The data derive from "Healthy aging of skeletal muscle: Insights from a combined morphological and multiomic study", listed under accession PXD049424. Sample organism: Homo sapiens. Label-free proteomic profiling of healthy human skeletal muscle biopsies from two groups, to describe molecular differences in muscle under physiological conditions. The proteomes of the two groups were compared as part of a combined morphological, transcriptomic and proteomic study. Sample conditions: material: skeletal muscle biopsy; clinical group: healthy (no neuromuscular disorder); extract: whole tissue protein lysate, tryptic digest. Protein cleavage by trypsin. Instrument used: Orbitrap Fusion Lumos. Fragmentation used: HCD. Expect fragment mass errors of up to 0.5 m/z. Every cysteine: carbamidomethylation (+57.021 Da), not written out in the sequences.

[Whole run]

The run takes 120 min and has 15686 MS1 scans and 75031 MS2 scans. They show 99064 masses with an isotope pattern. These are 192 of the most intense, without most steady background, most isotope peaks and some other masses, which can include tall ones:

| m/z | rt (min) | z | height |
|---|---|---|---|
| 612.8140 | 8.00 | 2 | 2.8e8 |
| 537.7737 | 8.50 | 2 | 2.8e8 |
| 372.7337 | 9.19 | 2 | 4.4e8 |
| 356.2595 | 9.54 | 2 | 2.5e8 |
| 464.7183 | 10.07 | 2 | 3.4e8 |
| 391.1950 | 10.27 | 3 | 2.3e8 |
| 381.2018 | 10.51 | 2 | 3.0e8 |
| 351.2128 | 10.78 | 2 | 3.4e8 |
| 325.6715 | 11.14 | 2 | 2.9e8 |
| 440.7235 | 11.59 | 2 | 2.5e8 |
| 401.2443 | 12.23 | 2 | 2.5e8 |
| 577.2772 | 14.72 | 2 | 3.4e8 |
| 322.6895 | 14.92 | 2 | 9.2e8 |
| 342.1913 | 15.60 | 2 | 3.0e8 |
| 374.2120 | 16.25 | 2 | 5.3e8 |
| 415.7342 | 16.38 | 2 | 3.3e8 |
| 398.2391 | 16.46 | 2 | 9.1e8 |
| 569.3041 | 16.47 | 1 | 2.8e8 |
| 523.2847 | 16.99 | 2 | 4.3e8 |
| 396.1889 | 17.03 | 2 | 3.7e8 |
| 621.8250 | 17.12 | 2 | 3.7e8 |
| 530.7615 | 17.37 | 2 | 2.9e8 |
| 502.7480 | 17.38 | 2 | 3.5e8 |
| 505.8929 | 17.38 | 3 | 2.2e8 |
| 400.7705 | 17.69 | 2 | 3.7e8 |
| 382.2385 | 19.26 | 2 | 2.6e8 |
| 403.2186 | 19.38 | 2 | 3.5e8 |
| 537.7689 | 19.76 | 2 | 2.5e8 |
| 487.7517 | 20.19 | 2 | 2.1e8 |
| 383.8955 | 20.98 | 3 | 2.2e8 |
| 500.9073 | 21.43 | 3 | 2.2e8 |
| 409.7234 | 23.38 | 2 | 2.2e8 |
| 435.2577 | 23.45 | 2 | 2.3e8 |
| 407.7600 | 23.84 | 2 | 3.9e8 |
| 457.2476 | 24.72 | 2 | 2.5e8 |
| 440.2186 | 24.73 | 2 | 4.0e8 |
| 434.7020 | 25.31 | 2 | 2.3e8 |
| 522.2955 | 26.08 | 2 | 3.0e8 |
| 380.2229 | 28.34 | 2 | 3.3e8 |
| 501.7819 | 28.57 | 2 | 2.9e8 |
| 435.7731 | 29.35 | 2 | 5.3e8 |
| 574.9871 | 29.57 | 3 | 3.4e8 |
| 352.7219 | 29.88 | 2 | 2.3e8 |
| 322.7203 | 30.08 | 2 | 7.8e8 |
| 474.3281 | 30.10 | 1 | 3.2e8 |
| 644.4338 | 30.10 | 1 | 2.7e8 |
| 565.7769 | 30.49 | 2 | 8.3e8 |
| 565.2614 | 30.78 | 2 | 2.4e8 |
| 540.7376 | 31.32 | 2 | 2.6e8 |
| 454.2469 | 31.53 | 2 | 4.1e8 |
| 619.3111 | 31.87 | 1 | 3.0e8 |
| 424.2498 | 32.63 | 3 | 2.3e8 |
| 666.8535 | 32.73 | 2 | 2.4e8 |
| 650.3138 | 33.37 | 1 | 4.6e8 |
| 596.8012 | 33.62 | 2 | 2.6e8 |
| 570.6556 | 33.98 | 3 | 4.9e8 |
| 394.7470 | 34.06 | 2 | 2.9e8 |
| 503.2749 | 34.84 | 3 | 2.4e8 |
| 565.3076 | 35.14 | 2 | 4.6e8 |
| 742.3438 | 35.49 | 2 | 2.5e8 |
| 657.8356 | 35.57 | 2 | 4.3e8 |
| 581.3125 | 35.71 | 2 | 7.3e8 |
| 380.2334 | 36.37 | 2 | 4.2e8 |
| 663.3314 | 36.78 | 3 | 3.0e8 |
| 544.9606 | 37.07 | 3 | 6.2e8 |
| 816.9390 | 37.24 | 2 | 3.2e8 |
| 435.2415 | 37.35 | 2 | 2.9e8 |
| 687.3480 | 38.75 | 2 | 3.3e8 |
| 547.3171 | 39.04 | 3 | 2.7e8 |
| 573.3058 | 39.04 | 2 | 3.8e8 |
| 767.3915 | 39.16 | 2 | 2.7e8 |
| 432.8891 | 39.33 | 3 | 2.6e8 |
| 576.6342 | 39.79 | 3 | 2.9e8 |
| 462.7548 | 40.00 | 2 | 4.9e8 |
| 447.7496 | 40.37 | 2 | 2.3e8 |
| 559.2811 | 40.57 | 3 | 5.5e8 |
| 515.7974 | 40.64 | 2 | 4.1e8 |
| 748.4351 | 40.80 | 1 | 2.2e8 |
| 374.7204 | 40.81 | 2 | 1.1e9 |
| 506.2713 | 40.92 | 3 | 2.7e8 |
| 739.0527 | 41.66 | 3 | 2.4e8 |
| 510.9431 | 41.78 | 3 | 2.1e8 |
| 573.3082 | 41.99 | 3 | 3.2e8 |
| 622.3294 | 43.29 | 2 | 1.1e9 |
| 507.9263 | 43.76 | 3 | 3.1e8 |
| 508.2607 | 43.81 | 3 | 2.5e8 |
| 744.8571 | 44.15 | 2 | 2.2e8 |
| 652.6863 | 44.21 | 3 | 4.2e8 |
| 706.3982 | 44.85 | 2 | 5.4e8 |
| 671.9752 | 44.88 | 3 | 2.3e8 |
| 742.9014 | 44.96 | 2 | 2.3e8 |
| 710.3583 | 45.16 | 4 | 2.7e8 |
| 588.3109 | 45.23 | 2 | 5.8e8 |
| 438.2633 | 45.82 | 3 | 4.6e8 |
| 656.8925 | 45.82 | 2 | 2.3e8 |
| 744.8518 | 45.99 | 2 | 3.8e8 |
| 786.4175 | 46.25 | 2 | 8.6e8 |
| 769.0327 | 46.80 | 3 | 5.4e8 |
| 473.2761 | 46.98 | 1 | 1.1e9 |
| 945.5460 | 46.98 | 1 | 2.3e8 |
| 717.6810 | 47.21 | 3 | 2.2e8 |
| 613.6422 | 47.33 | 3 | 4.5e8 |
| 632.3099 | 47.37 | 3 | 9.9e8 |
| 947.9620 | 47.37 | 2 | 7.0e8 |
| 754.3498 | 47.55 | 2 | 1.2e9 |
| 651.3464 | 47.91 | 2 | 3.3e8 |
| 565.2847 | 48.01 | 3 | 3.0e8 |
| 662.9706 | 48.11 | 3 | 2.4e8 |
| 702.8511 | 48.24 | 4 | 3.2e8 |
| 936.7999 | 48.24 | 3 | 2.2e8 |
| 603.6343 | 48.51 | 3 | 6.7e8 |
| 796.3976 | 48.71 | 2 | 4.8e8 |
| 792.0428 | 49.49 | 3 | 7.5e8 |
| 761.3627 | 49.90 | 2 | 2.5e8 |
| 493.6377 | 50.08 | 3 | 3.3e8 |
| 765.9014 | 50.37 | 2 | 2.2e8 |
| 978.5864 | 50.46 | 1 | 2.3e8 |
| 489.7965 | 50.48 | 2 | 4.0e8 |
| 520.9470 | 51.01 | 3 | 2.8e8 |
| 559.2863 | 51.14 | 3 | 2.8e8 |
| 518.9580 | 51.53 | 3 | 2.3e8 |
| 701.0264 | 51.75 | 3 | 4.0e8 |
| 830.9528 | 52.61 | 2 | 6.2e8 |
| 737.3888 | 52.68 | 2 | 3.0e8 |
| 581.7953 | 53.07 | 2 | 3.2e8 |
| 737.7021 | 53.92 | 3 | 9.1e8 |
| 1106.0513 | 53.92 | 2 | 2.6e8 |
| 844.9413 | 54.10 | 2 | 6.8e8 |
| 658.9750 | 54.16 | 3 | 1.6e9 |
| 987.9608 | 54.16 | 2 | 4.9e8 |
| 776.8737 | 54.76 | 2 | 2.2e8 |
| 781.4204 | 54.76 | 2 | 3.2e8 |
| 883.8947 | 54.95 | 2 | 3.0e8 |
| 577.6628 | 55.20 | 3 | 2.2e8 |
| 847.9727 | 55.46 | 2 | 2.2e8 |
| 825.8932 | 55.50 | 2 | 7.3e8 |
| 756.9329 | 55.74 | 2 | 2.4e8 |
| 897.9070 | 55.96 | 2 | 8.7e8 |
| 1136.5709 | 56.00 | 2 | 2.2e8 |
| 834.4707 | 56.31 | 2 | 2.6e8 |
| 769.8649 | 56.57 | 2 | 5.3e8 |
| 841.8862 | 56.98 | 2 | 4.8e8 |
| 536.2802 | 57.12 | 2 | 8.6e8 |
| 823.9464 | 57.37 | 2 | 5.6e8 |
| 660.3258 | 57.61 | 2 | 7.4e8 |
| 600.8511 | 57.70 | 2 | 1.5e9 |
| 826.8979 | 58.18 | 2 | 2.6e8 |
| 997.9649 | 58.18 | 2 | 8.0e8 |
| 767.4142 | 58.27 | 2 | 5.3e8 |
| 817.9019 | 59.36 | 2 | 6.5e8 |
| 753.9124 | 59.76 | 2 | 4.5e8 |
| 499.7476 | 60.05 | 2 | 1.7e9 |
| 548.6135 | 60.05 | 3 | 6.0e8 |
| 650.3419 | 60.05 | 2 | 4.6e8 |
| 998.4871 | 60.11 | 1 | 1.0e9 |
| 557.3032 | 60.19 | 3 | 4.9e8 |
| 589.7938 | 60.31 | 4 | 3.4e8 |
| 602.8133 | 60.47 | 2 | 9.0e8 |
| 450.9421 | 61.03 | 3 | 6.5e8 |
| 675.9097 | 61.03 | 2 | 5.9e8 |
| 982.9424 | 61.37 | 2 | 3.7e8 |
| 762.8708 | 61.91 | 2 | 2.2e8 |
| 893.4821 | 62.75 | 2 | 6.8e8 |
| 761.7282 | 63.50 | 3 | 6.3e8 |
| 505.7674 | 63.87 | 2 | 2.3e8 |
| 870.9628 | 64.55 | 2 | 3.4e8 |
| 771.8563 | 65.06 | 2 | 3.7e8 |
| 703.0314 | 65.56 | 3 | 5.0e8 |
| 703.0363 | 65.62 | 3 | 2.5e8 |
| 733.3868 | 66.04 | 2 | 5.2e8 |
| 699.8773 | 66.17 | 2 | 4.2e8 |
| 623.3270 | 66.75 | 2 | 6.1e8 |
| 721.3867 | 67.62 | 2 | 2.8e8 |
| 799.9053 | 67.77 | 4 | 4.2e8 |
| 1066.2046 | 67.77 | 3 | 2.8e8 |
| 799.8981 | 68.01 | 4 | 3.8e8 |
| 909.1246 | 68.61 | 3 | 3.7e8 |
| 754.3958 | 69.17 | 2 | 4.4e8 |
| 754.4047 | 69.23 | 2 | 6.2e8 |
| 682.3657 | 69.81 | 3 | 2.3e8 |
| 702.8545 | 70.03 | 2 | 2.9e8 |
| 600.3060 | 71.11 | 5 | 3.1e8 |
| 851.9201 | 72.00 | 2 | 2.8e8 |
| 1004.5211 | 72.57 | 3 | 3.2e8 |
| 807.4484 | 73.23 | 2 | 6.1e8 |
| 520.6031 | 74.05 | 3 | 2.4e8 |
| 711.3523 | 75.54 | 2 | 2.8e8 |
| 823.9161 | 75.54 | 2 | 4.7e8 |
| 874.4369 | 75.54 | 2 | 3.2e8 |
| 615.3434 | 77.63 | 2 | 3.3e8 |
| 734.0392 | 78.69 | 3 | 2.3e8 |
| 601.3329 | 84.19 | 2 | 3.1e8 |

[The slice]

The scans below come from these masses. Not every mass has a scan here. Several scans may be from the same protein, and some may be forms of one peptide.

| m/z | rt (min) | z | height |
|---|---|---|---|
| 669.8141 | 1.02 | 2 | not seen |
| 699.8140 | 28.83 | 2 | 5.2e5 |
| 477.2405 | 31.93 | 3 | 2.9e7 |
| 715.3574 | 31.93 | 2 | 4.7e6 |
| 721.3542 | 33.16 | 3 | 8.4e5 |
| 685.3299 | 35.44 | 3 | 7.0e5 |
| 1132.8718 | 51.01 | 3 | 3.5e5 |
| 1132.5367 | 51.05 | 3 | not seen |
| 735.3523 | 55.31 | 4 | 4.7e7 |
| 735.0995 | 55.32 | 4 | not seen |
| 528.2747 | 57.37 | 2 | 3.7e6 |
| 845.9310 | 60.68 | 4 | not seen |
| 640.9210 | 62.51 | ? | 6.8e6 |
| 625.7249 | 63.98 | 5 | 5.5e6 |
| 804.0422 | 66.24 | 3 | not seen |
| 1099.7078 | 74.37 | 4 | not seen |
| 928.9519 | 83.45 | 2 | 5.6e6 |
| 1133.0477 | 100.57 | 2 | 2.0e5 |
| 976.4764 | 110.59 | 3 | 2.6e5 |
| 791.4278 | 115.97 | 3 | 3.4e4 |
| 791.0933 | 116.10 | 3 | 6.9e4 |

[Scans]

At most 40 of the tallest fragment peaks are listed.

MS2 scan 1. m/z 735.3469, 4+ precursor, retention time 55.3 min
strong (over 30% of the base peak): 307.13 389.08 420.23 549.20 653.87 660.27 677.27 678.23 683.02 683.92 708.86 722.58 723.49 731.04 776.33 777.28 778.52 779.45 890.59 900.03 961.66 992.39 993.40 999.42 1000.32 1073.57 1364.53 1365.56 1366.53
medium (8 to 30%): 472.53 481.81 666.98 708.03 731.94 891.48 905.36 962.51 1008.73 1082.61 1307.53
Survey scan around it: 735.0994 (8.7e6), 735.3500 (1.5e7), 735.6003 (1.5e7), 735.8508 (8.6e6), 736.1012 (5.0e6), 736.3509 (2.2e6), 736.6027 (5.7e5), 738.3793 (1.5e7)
Fragment assignments: 307.13 [y2], 389.08 [b3-NH3 or y6^2], 420.23 [y3], 481.81 [b12-H2O^3 or b12-NH3^3], 549.20 [y4], 677.27 [y5], 678.23 [y5 isotope], 683.02 [y12^2], 776.33 [y6], 777.28 [y6 isotope], 778.52 [b13-H2O^2], 905.36 [y7], 961.66 [y17^2], 992.39 [y8], 993.40 [y8 isotope], 1008.73 [b18-NH3^2], 1307.53 [b23-NH3^2 or b23-H2O^2], 1364.53 [y12]
Assignment: QNYLAEHCPPLHIPGSMSEVQELCK selected as M+1
Chance of being right: 65%
Close rivals: QN(deam)YLAEHCPPLHIPGSMSEVQELCK (15%); Q(deam)NYLAEHCPPLHIPGSMSEVQELCK (5%); other (15%)

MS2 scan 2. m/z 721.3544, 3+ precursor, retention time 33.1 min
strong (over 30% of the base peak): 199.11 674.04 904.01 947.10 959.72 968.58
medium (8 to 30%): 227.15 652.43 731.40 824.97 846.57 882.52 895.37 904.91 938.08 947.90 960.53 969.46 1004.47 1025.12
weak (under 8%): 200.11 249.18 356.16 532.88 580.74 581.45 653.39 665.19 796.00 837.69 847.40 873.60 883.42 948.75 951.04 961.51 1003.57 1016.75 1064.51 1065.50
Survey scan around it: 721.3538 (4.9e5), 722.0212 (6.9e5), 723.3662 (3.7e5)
Fragment assignments: 199.11 [a2], 227.15 [b2], 356.16 [b3], 580.74 [y10^2], 674.04 [y11^2], 731.40 [y12^2], 796.00 [y13^2], 846.57 [y14^2], 895.37 [y15-NH3^2 or y15-H2O^2], 904.01 [y15^2], 951.04 [b16^2], 959.72 [y16-H2O^2], 968.58 [y16^2], 1004.47 [y9], 1025.12 [y17^2]
Assignment: LIEDTEDWRPRTGTTQ(deam)SR
Chance of being right: 55%
Close rivals: LIEDTEDWR(cit)PRTGTTQSR (15%); LIEDTEDWRPR(cit)TGTTQSR (10%); other (20%)

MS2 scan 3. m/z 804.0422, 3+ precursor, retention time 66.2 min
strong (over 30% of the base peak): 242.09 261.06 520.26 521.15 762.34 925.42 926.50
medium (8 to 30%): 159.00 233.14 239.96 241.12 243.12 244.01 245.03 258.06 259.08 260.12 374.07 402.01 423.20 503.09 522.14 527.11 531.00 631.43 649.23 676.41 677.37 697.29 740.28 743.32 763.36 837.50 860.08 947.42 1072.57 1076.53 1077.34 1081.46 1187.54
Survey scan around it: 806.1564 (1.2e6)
Fragment assignments: 159.00 [Imm-W], 239.96 [b2-H2O], 242.09 [y2-H2O], 258.06 [b2], 260.12 [y2], 261.06 [y4^2], 423.20 [y3], 520.26 [y4], 521.15 [y4 isotope], 527.11 [b4-H2O], 649.23 [y5], 743.32 [b11^2], 762.34 [y6], 763.36 [y6 isotope], 925.42 [y7], 926.50 [y7 isotope], 947.42 [b7-H2O], 1072.57 [y8], 1077.34 [b8-NH3 or y16^2], 1187.54 [y9]
Assignment: EQWTKYEEEN(deam)FYLEPYLK
Chance of being right: 95%

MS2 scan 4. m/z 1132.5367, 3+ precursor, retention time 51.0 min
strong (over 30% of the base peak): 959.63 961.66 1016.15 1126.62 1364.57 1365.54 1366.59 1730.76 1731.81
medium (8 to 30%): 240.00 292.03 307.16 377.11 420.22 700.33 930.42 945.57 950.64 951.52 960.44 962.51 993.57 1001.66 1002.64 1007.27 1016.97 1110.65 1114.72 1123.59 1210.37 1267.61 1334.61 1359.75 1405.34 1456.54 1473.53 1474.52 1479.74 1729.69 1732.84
Fragment assignments: 307.16 [y2], 420.22 [y3], 700.33 [b6], 950.64 [b16-H2O^2], 959.63 [b16^2], 961.66 [y17^2], 1007.27 [b17-H2O^2], 1016.15 [b17^2], 1123.59 [y9], 1126.62 [prec-H2O^3], 1210.37 [y21^2 or y10], 1267.61 [y11], 1359.75 [b24^2], 1364.57 [y12], 1365.54 [y12 isotope], 1405.34 [y24^2], 1456.54 [b12-NH3], 1473.53 [b12]
Assignment: EAEKQNYLAEHCPPLHIPGSMSEVQELCK selected as M+1
Chance of being right: 90%

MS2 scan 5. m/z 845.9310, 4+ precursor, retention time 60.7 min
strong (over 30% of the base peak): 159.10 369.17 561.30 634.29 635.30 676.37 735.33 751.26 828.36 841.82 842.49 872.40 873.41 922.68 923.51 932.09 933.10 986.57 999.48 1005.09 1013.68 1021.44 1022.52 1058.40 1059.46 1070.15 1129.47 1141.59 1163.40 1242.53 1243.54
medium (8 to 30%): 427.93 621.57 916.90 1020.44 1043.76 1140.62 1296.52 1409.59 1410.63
Fragment assignments: 159.10 [Imm-W], 369.17 [b3], 621.57 [b17^3 or y10^2], 634.29 [y5], 635.30 [y5 isotope], 735.33 [y6], 751.26 [b7 or b20^3], 872.40 [y7], 873.41 [y7 isotope], 916.90 [b24^3], 922.68 [y15^2], 932.09 [b17^2], 986.57 [y16^2], 1013.68 [b18^2], 1058.40 [y8], 1059.46 [y8 isotope], 1070.15 [b19^2], 1129.47 [y9], 1140.62 [a11], 1242.53 [y10], 1243.54 [y10 isotope], 1296.52 [b12], 1409.59 [b13], 1410.63 [b13 isotope]
Assignment: RPDPATIEGCAQLKPNNYLLAWHTPFNEK
Chance of being right: 90%

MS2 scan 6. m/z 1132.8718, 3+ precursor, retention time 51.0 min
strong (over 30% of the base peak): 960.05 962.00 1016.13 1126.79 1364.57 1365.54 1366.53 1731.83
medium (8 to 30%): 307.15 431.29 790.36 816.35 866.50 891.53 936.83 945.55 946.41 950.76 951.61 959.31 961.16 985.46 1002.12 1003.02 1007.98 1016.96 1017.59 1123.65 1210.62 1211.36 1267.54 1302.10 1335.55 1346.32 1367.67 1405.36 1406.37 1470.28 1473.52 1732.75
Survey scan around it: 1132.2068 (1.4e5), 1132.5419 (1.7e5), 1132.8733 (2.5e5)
Fragment assignments: 307.15 [y2], 959.31 [b16^2 or b8-NH3], 1016.13 [b17^2], 1123.65 [y9], 1210.62 [y10], 1267.54 [y11], 1364.57 [y12], 1365.54 [y12 isotope], 1405.36 [y24^2], 1473.52 [b12]
Assignment: EAEKQNYLAEHCPPLHIPGSMSEVQELCK selected as M+2
Chance of being right: 85%
Close rivals: other (15%)

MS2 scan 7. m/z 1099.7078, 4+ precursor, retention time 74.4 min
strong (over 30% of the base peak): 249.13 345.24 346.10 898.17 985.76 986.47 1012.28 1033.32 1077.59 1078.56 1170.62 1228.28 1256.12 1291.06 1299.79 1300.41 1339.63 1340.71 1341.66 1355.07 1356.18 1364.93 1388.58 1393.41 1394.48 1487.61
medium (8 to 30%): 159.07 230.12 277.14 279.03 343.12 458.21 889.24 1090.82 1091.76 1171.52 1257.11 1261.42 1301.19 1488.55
Fragment assignments: 159.07 [Imm-W], 230.12 [y2-H2O or y4^2], 249.13 [a2], 277.14 [b2], 345.24 [y3], 458.21 [y4], 889.24 [y7], 1012.28 [y17^2], 1077.59 [y18^2], 1170.62 [y19^2], 1256.12 [y21^2], 1261.42 [b10-NH3], 1299.79 [y22^2], 1393.41 [b11], 1394.48 [b11 isotope]
Assignment: LYSEDYDDNYDYLESGNWMNDYDSTSHDVHMYLPTK
Chance of being right: 90%

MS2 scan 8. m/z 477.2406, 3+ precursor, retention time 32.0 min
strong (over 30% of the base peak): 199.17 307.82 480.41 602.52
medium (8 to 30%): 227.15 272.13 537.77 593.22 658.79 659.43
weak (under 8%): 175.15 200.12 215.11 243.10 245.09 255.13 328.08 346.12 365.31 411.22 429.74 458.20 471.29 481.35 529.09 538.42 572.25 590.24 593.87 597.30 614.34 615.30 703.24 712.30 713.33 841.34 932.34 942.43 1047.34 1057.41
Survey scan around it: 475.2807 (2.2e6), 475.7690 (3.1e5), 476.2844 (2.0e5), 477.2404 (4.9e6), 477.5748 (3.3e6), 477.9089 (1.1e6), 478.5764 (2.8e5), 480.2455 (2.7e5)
Fragment assignments: 175.15 [y1], 199.17 [a2], 227.15 [b2], 272.13 [y2], 307.82 [y4^2], 365.31 [y5^2], 411.22 [y3-NH3], 480.41 [y7^2], 537.77 [y8^2], 572.25 [b5], 593.22 [y9-H2O^2], 597.30 [y4-NH3], 602.52 [y9^2], 614.34 [y4], 615.30 [y4 isotope], 658.79 [y10^2], 712.30 [y5-NH3], 713.33 [y5-NH3 isotope]
Assignment: LIEDTEDWRPR
Chance of being right: 99%

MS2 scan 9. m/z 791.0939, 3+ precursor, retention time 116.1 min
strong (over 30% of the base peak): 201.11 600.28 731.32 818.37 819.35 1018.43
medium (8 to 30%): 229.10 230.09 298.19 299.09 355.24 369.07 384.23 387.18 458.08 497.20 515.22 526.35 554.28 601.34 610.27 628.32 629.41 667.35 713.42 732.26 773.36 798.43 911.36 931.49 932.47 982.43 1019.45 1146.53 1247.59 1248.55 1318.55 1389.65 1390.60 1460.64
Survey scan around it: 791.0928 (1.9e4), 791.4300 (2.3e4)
Fragment assignments: 201.11 [a2], 229.10 [b2], 369.07 [b4-H2O], 387.18 [b4], 458.08 [b5], 497.20 [b6-H2O], 515.22 [b6], 554.28 [b13-H2O^2 or b13-NH3^2], 600.28 [y6], 601.34 [y6 isotope], 610.27 [b7-H2O], 628.32 [b7], 667.35 [b8-H2O], 731.32 [y7], 732.26 [y7 isotope], 798.43 [b9], 818.37 [y8], 819.35 [y8 isotope], 911.36 [b10], 931.49 [y9], 932.47 [y9 isotope], 982.43 [b11], 1018.43 [y10], 1019.45 [y10 isotope], 1146.53 [y11], 1247.59 [y12], 1248.55 [y12 isotope], 1318.55 [y13], 1389.65 [y14], 1390.60 [y14 isotope], 1460.64 [y15]
Assignment: DLSAAGIGLLAAATQSLSMPASLGR
Chance of being right: 99%

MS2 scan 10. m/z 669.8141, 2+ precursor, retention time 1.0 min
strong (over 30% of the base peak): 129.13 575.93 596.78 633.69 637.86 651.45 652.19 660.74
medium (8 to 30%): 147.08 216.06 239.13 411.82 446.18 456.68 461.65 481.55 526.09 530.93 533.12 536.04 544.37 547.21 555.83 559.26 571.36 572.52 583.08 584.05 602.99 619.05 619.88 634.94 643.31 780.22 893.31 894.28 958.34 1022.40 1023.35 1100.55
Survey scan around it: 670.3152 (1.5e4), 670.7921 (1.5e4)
Fragment assignments: 129.13 [y1-H2O], 147.08 [y1], 446.18 [b4], 559.26 [b5], 575.93 [y9^2], 596.78 [b10^2], 651.45 [y5], 660.74 [prec-H2O^2], 780.22 [y6], 893.31 [y7], 894.28 [y7 isotope], 1022.40 [y8], 1023.35 [y8 isotope]
Assignment: TSKELEDM(ox)NQK
Chance of being right: 99%

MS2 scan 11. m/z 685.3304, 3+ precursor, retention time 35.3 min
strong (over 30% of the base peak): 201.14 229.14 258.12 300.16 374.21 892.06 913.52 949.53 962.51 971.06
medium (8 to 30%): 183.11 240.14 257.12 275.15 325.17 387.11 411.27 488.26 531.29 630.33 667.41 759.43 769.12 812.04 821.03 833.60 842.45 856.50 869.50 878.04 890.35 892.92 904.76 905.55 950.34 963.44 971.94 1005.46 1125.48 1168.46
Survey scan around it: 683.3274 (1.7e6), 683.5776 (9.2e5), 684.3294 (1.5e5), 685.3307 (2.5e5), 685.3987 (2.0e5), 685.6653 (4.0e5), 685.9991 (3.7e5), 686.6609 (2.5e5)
Fragment assignments: 201.14 [a2], 229.14 [b2], 257.12 [y2-H2O], 258.12 [y2-NH3], 275.15 [y2], 300.16 [b3], 374.21 [y3], 531.29 [y4], 630.33 [y5], 759.43 [y6], 833.60 [y13-H2O^2], 842.45 [y13^2], 878.04 [y14^2], 890.35 [b15^2 or y7], 913.52 [y15^2], 971.06 [y16^2], 1005.46 [y8], 1168.46 [y9]
Assignment: IDAAEEEKYDMEVR(cit)VQK
Chance of being right: 90%

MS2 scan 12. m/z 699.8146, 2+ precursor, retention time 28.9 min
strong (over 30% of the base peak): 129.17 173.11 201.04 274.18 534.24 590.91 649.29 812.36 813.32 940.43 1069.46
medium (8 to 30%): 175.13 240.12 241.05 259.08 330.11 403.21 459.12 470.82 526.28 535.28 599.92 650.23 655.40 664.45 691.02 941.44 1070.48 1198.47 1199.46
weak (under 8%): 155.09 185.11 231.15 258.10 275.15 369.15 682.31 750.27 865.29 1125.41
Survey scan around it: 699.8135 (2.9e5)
Fragment assignments: 173.11 [a2], 175.13 [y1], 201.04 [b2], 274.18 [y2], 330.11 [b3], 403.21 [y3], 459.12 [b4], 470.82 [y7^2], 526.28 [y8-H2O^2], 534.24 [y4], 590.91 [y9-H2O^2], 599.92 [y9^2], 649.29 [y5], 650.23 [y5 isotope], 655.40 [y10-H2O^2], 664.45 [y10^2], 691.02 [prec-H2O^2], 750.27 [b6], 812.36 [y6], 813.32 [y6 isotope], 865.29 [b7], 940.43 [y7], 941.44 [y7 isotope], 1069.46 [y8], 1070.48 [y8 isotope], 1125.41 [b9], 1198.47 [y9], 1199.46 [y9 isotope]
Assignment: AEEEKYDMEVR
Chance of being right: 99%

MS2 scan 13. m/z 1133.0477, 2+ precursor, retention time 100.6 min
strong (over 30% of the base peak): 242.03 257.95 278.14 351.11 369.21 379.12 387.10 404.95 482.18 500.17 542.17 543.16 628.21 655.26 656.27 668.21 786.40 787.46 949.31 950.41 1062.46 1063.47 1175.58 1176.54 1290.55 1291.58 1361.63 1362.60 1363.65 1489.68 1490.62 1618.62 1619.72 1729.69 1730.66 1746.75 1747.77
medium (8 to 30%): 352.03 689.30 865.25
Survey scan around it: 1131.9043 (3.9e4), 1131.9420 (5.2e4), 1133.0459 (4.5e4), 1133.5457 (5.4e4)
Fragment assignments: 278.14 [y2], 379.12 [y3], 387.10 [b4-H2O], 404.95 [b4], 500.17 [b5-H2O], 542.17 [y4], 543.16 [y4 isotope], 628.21 [b6-H2O], 655.26 [y5], 656.27 [y5 isotope], 786.40 [y6], 787.46 [y6 isotope], 865.25 [y14-H2O^2 or y14-NH3^2], 949.31 [y7], 950.41 [y7 isotope], 1062.46 [y8], 1063.47 [y8 isotope], 1175.58 [y9], 1176.54 [y9 isotope], 1290.55 [y10], 1361.63 [y11], 1362.60 [y11 isotope], 1489.68 [y12], 1490.62 [y12 isotope], 1618.62 [y13], 1746.75 [y14]
Assignment: ETSSLQEQADILYMLYTMK selected as M+1
Chance of being right: 98%

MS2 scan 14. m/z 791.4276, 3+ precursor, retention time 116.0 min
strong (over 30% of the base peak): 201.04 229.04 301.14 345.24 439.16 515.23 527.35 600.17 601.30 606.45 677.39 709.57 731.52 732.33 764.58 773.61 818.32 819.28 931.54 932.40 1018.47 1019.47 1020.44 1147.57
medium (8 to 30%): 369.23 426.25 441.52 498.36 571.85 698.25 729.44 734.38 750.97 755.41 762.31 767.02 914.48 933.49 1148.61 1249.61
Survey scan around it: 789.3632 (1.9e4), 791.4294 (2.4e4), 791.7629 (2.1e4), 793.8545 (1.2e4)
Fragment assignments: 201.04 [a2], 229.04 [b2], 345.24 [y3], 369.23 [b4-H2O], 515.23 [b6], 527.35 [b12^2], 600.17 [y6], 677.39 [b15^2], 818.32 [y8], 819.28 [y8 isotope], 914.48 [y9-NH3], 931.54 [y9], 1018.47 [y10]
Assignment: DLSAAGIGLLAAATQSLSMPASLGR selected as M+1
Chance of being right: 90%

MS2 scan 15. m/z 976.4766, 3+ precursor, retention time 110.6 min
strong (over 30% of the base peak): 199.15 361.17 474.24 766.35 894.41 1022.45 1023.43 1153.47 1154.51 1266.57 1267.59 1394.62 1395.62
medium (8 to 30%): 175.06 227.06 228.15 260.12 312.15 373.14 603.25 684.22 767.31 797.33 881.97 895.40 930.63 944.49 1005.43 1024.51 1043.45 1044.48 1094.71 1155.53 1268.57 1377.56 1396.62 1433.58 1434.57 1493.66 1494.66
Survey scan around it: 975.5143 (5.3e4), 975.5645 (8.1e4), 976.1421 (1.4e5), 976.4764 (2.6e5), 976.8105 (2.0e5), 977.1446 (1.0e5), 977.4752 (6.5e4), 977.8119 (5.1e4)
Fragment assignments: 175.06 [y1], 227.06 [b2-NH3], 361.17 [y2], 373.14 [b3], 474.24 [y3], 603.25 [y4], 684.22 [b6], 766.35 [y5], 767.31 [y5 isotope], 797.33 [b7], 894.41 [y6], 895.40 [y6 isotope], 944.49 [b8], 1005.43 [y7-NH3], 1022.45 [y7], 1023.43 [y7 isotope], 1043.45 [b9], 1044.48 [b9 isotope], 1153.47 [y8], 1154.51 [y8 isotope], 1266.57 [y9], 1267.59 [y9 isotope], 1377.56 [y10-NH3], 1394.62 [y10], 1395.62 [y10 isotope], 1433.58 [b13], 1434.57 [b13 isotope], 1493.66 [y11]
Assignment: DKEPDVLFVGDSMVQLMQQYEIWR selected as M+1
Chance of being right: 90%

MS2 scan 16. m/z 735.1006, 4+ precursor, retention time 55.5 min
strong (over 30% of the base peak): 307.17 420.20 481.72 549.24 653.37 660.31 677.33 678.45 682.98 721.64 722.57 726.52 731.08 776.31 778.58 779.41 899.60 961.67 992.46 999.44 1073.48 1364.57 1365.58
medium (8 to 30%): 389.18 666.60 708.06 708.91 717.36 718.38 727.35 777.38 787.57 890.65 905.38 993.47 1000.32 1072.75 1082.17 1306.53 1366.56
Fragment assignments: 307.17 [y2], 389.18 [b3-NH3 or y6^2], 420.20 [y3], 549.24 [y4], 660.31 [y5-NH3], 677.33 [y5], 678.45 [y5 isotope], 682.98 [y12^2], 721.64 [b19^3], 776.31 [y6], 777.38 [y6 isotope], 778.58 [b13-H2O^2], 787.57 [b13^2], 905.38 [y7], 961.67 [y17^2], 992.46 [y8], 993.47 [y8 isotope], 1072.75 [b19-H2O^2], 1306.53 [b11-NH3], 1364.57 [y12], 1365.58 [y12 isotope]
Assignment: QNYLAEHCPPLHIPGSMSEVQELCK
Chance of being right: 90%

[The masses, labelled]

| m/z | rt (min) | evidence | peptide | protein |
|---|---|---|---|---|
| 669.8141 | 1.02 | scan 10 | TSKELEDM(ox)NQK | TNNI2 |
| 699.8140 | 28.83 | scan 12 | AEEEKYDMEVR | TNNI2 |
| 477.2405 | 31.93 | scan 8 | LIEDTEDWRPR | PDLIM5 (or a close relative) |
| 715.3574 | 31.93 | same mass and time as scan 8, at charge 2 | LIEDTEDWRPR | PDLIM5 (or a close relative) |
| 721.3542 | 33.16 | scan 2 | LIEDTEDWRPRTGTTQ(deam)SR (site uncertain) | PDLIM5 (or a close relative) |
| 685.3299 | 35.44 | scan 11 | IDAAEEEKYDMEVR(cit)VQK | TNNI2 |
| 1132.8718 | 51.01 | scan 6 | EAEKQNYLAEHCPPLHIPGSMSEVQELCK selected as M+2 | TNNI2 |
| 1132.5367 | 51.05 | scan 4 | EAEKQNYLAEHCPPLHIPGSMSEVQELCK selected as M+1 | TNNI2 |
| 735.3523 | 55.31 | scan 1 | QNYLAEHCPPLHIPGSMSEVQELCK selected as M+1 (modification uncertain) | TNNI2 |
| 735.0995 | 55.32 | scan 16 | QNYLAEHCPPLHIPGSMSEVQELCK | TNNI2 |
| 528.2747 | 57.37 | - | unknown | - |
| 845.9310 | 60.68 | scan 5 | RPDPATIEGCAQLKPNNYLLAWHTPFNEK | ADPRHL1 |
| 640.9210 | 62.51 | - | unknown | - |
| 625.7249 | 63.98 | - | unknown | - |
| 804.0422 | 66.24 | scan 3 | EQWTKYEEEN(deam)FYLEPYLK | UQCRB |
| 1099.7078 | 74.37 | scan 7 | LYSEDYDDNYDYLESGNWMNDYDSTSHDVHMYLPTK | a variant or close relative of PHKA1 |
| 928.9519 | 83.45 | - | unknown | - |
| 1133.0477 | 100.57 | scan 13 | ETSSLQEQADILYMLYTMK selected as M+1 | PHKA1 |
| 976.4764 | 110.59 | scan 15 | DKEPDVLFVGDSMVQLMQQYEIWR selected as M+1 | PAFAH1B2 |
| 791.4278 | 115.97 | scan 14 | DLSAAGIGLLAAATQSLSMPASLGR selected as M+1 | MATR3 |
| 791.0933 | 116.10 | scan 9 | DLSAAGIGLLAAATQSLSMPASLGR | MATR3 |

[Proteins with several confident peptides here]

- Scans 1, 4, 6, 10, 11, 12 and 16: 5 peptides of Troponin I, fast skeletal muscle (TNNI2, P48788). These scans cover residues 38-66 and 72-99 of its 182 residues.
- Scans 2 and 8: 2 peptides of Isoform 3 of PDZ and LIM domain protein 5 (PDLIM5, Q96HC4-3). These scans cover residues 141-158 of its 214 residues. Each could also come from a close relative.
- Scans 7 and 13: 2 peptides of Phosphorylase b kinase regulatory subunit alpha, skeletal muscle isoform (PHKA1, P46020) or of its close relatives.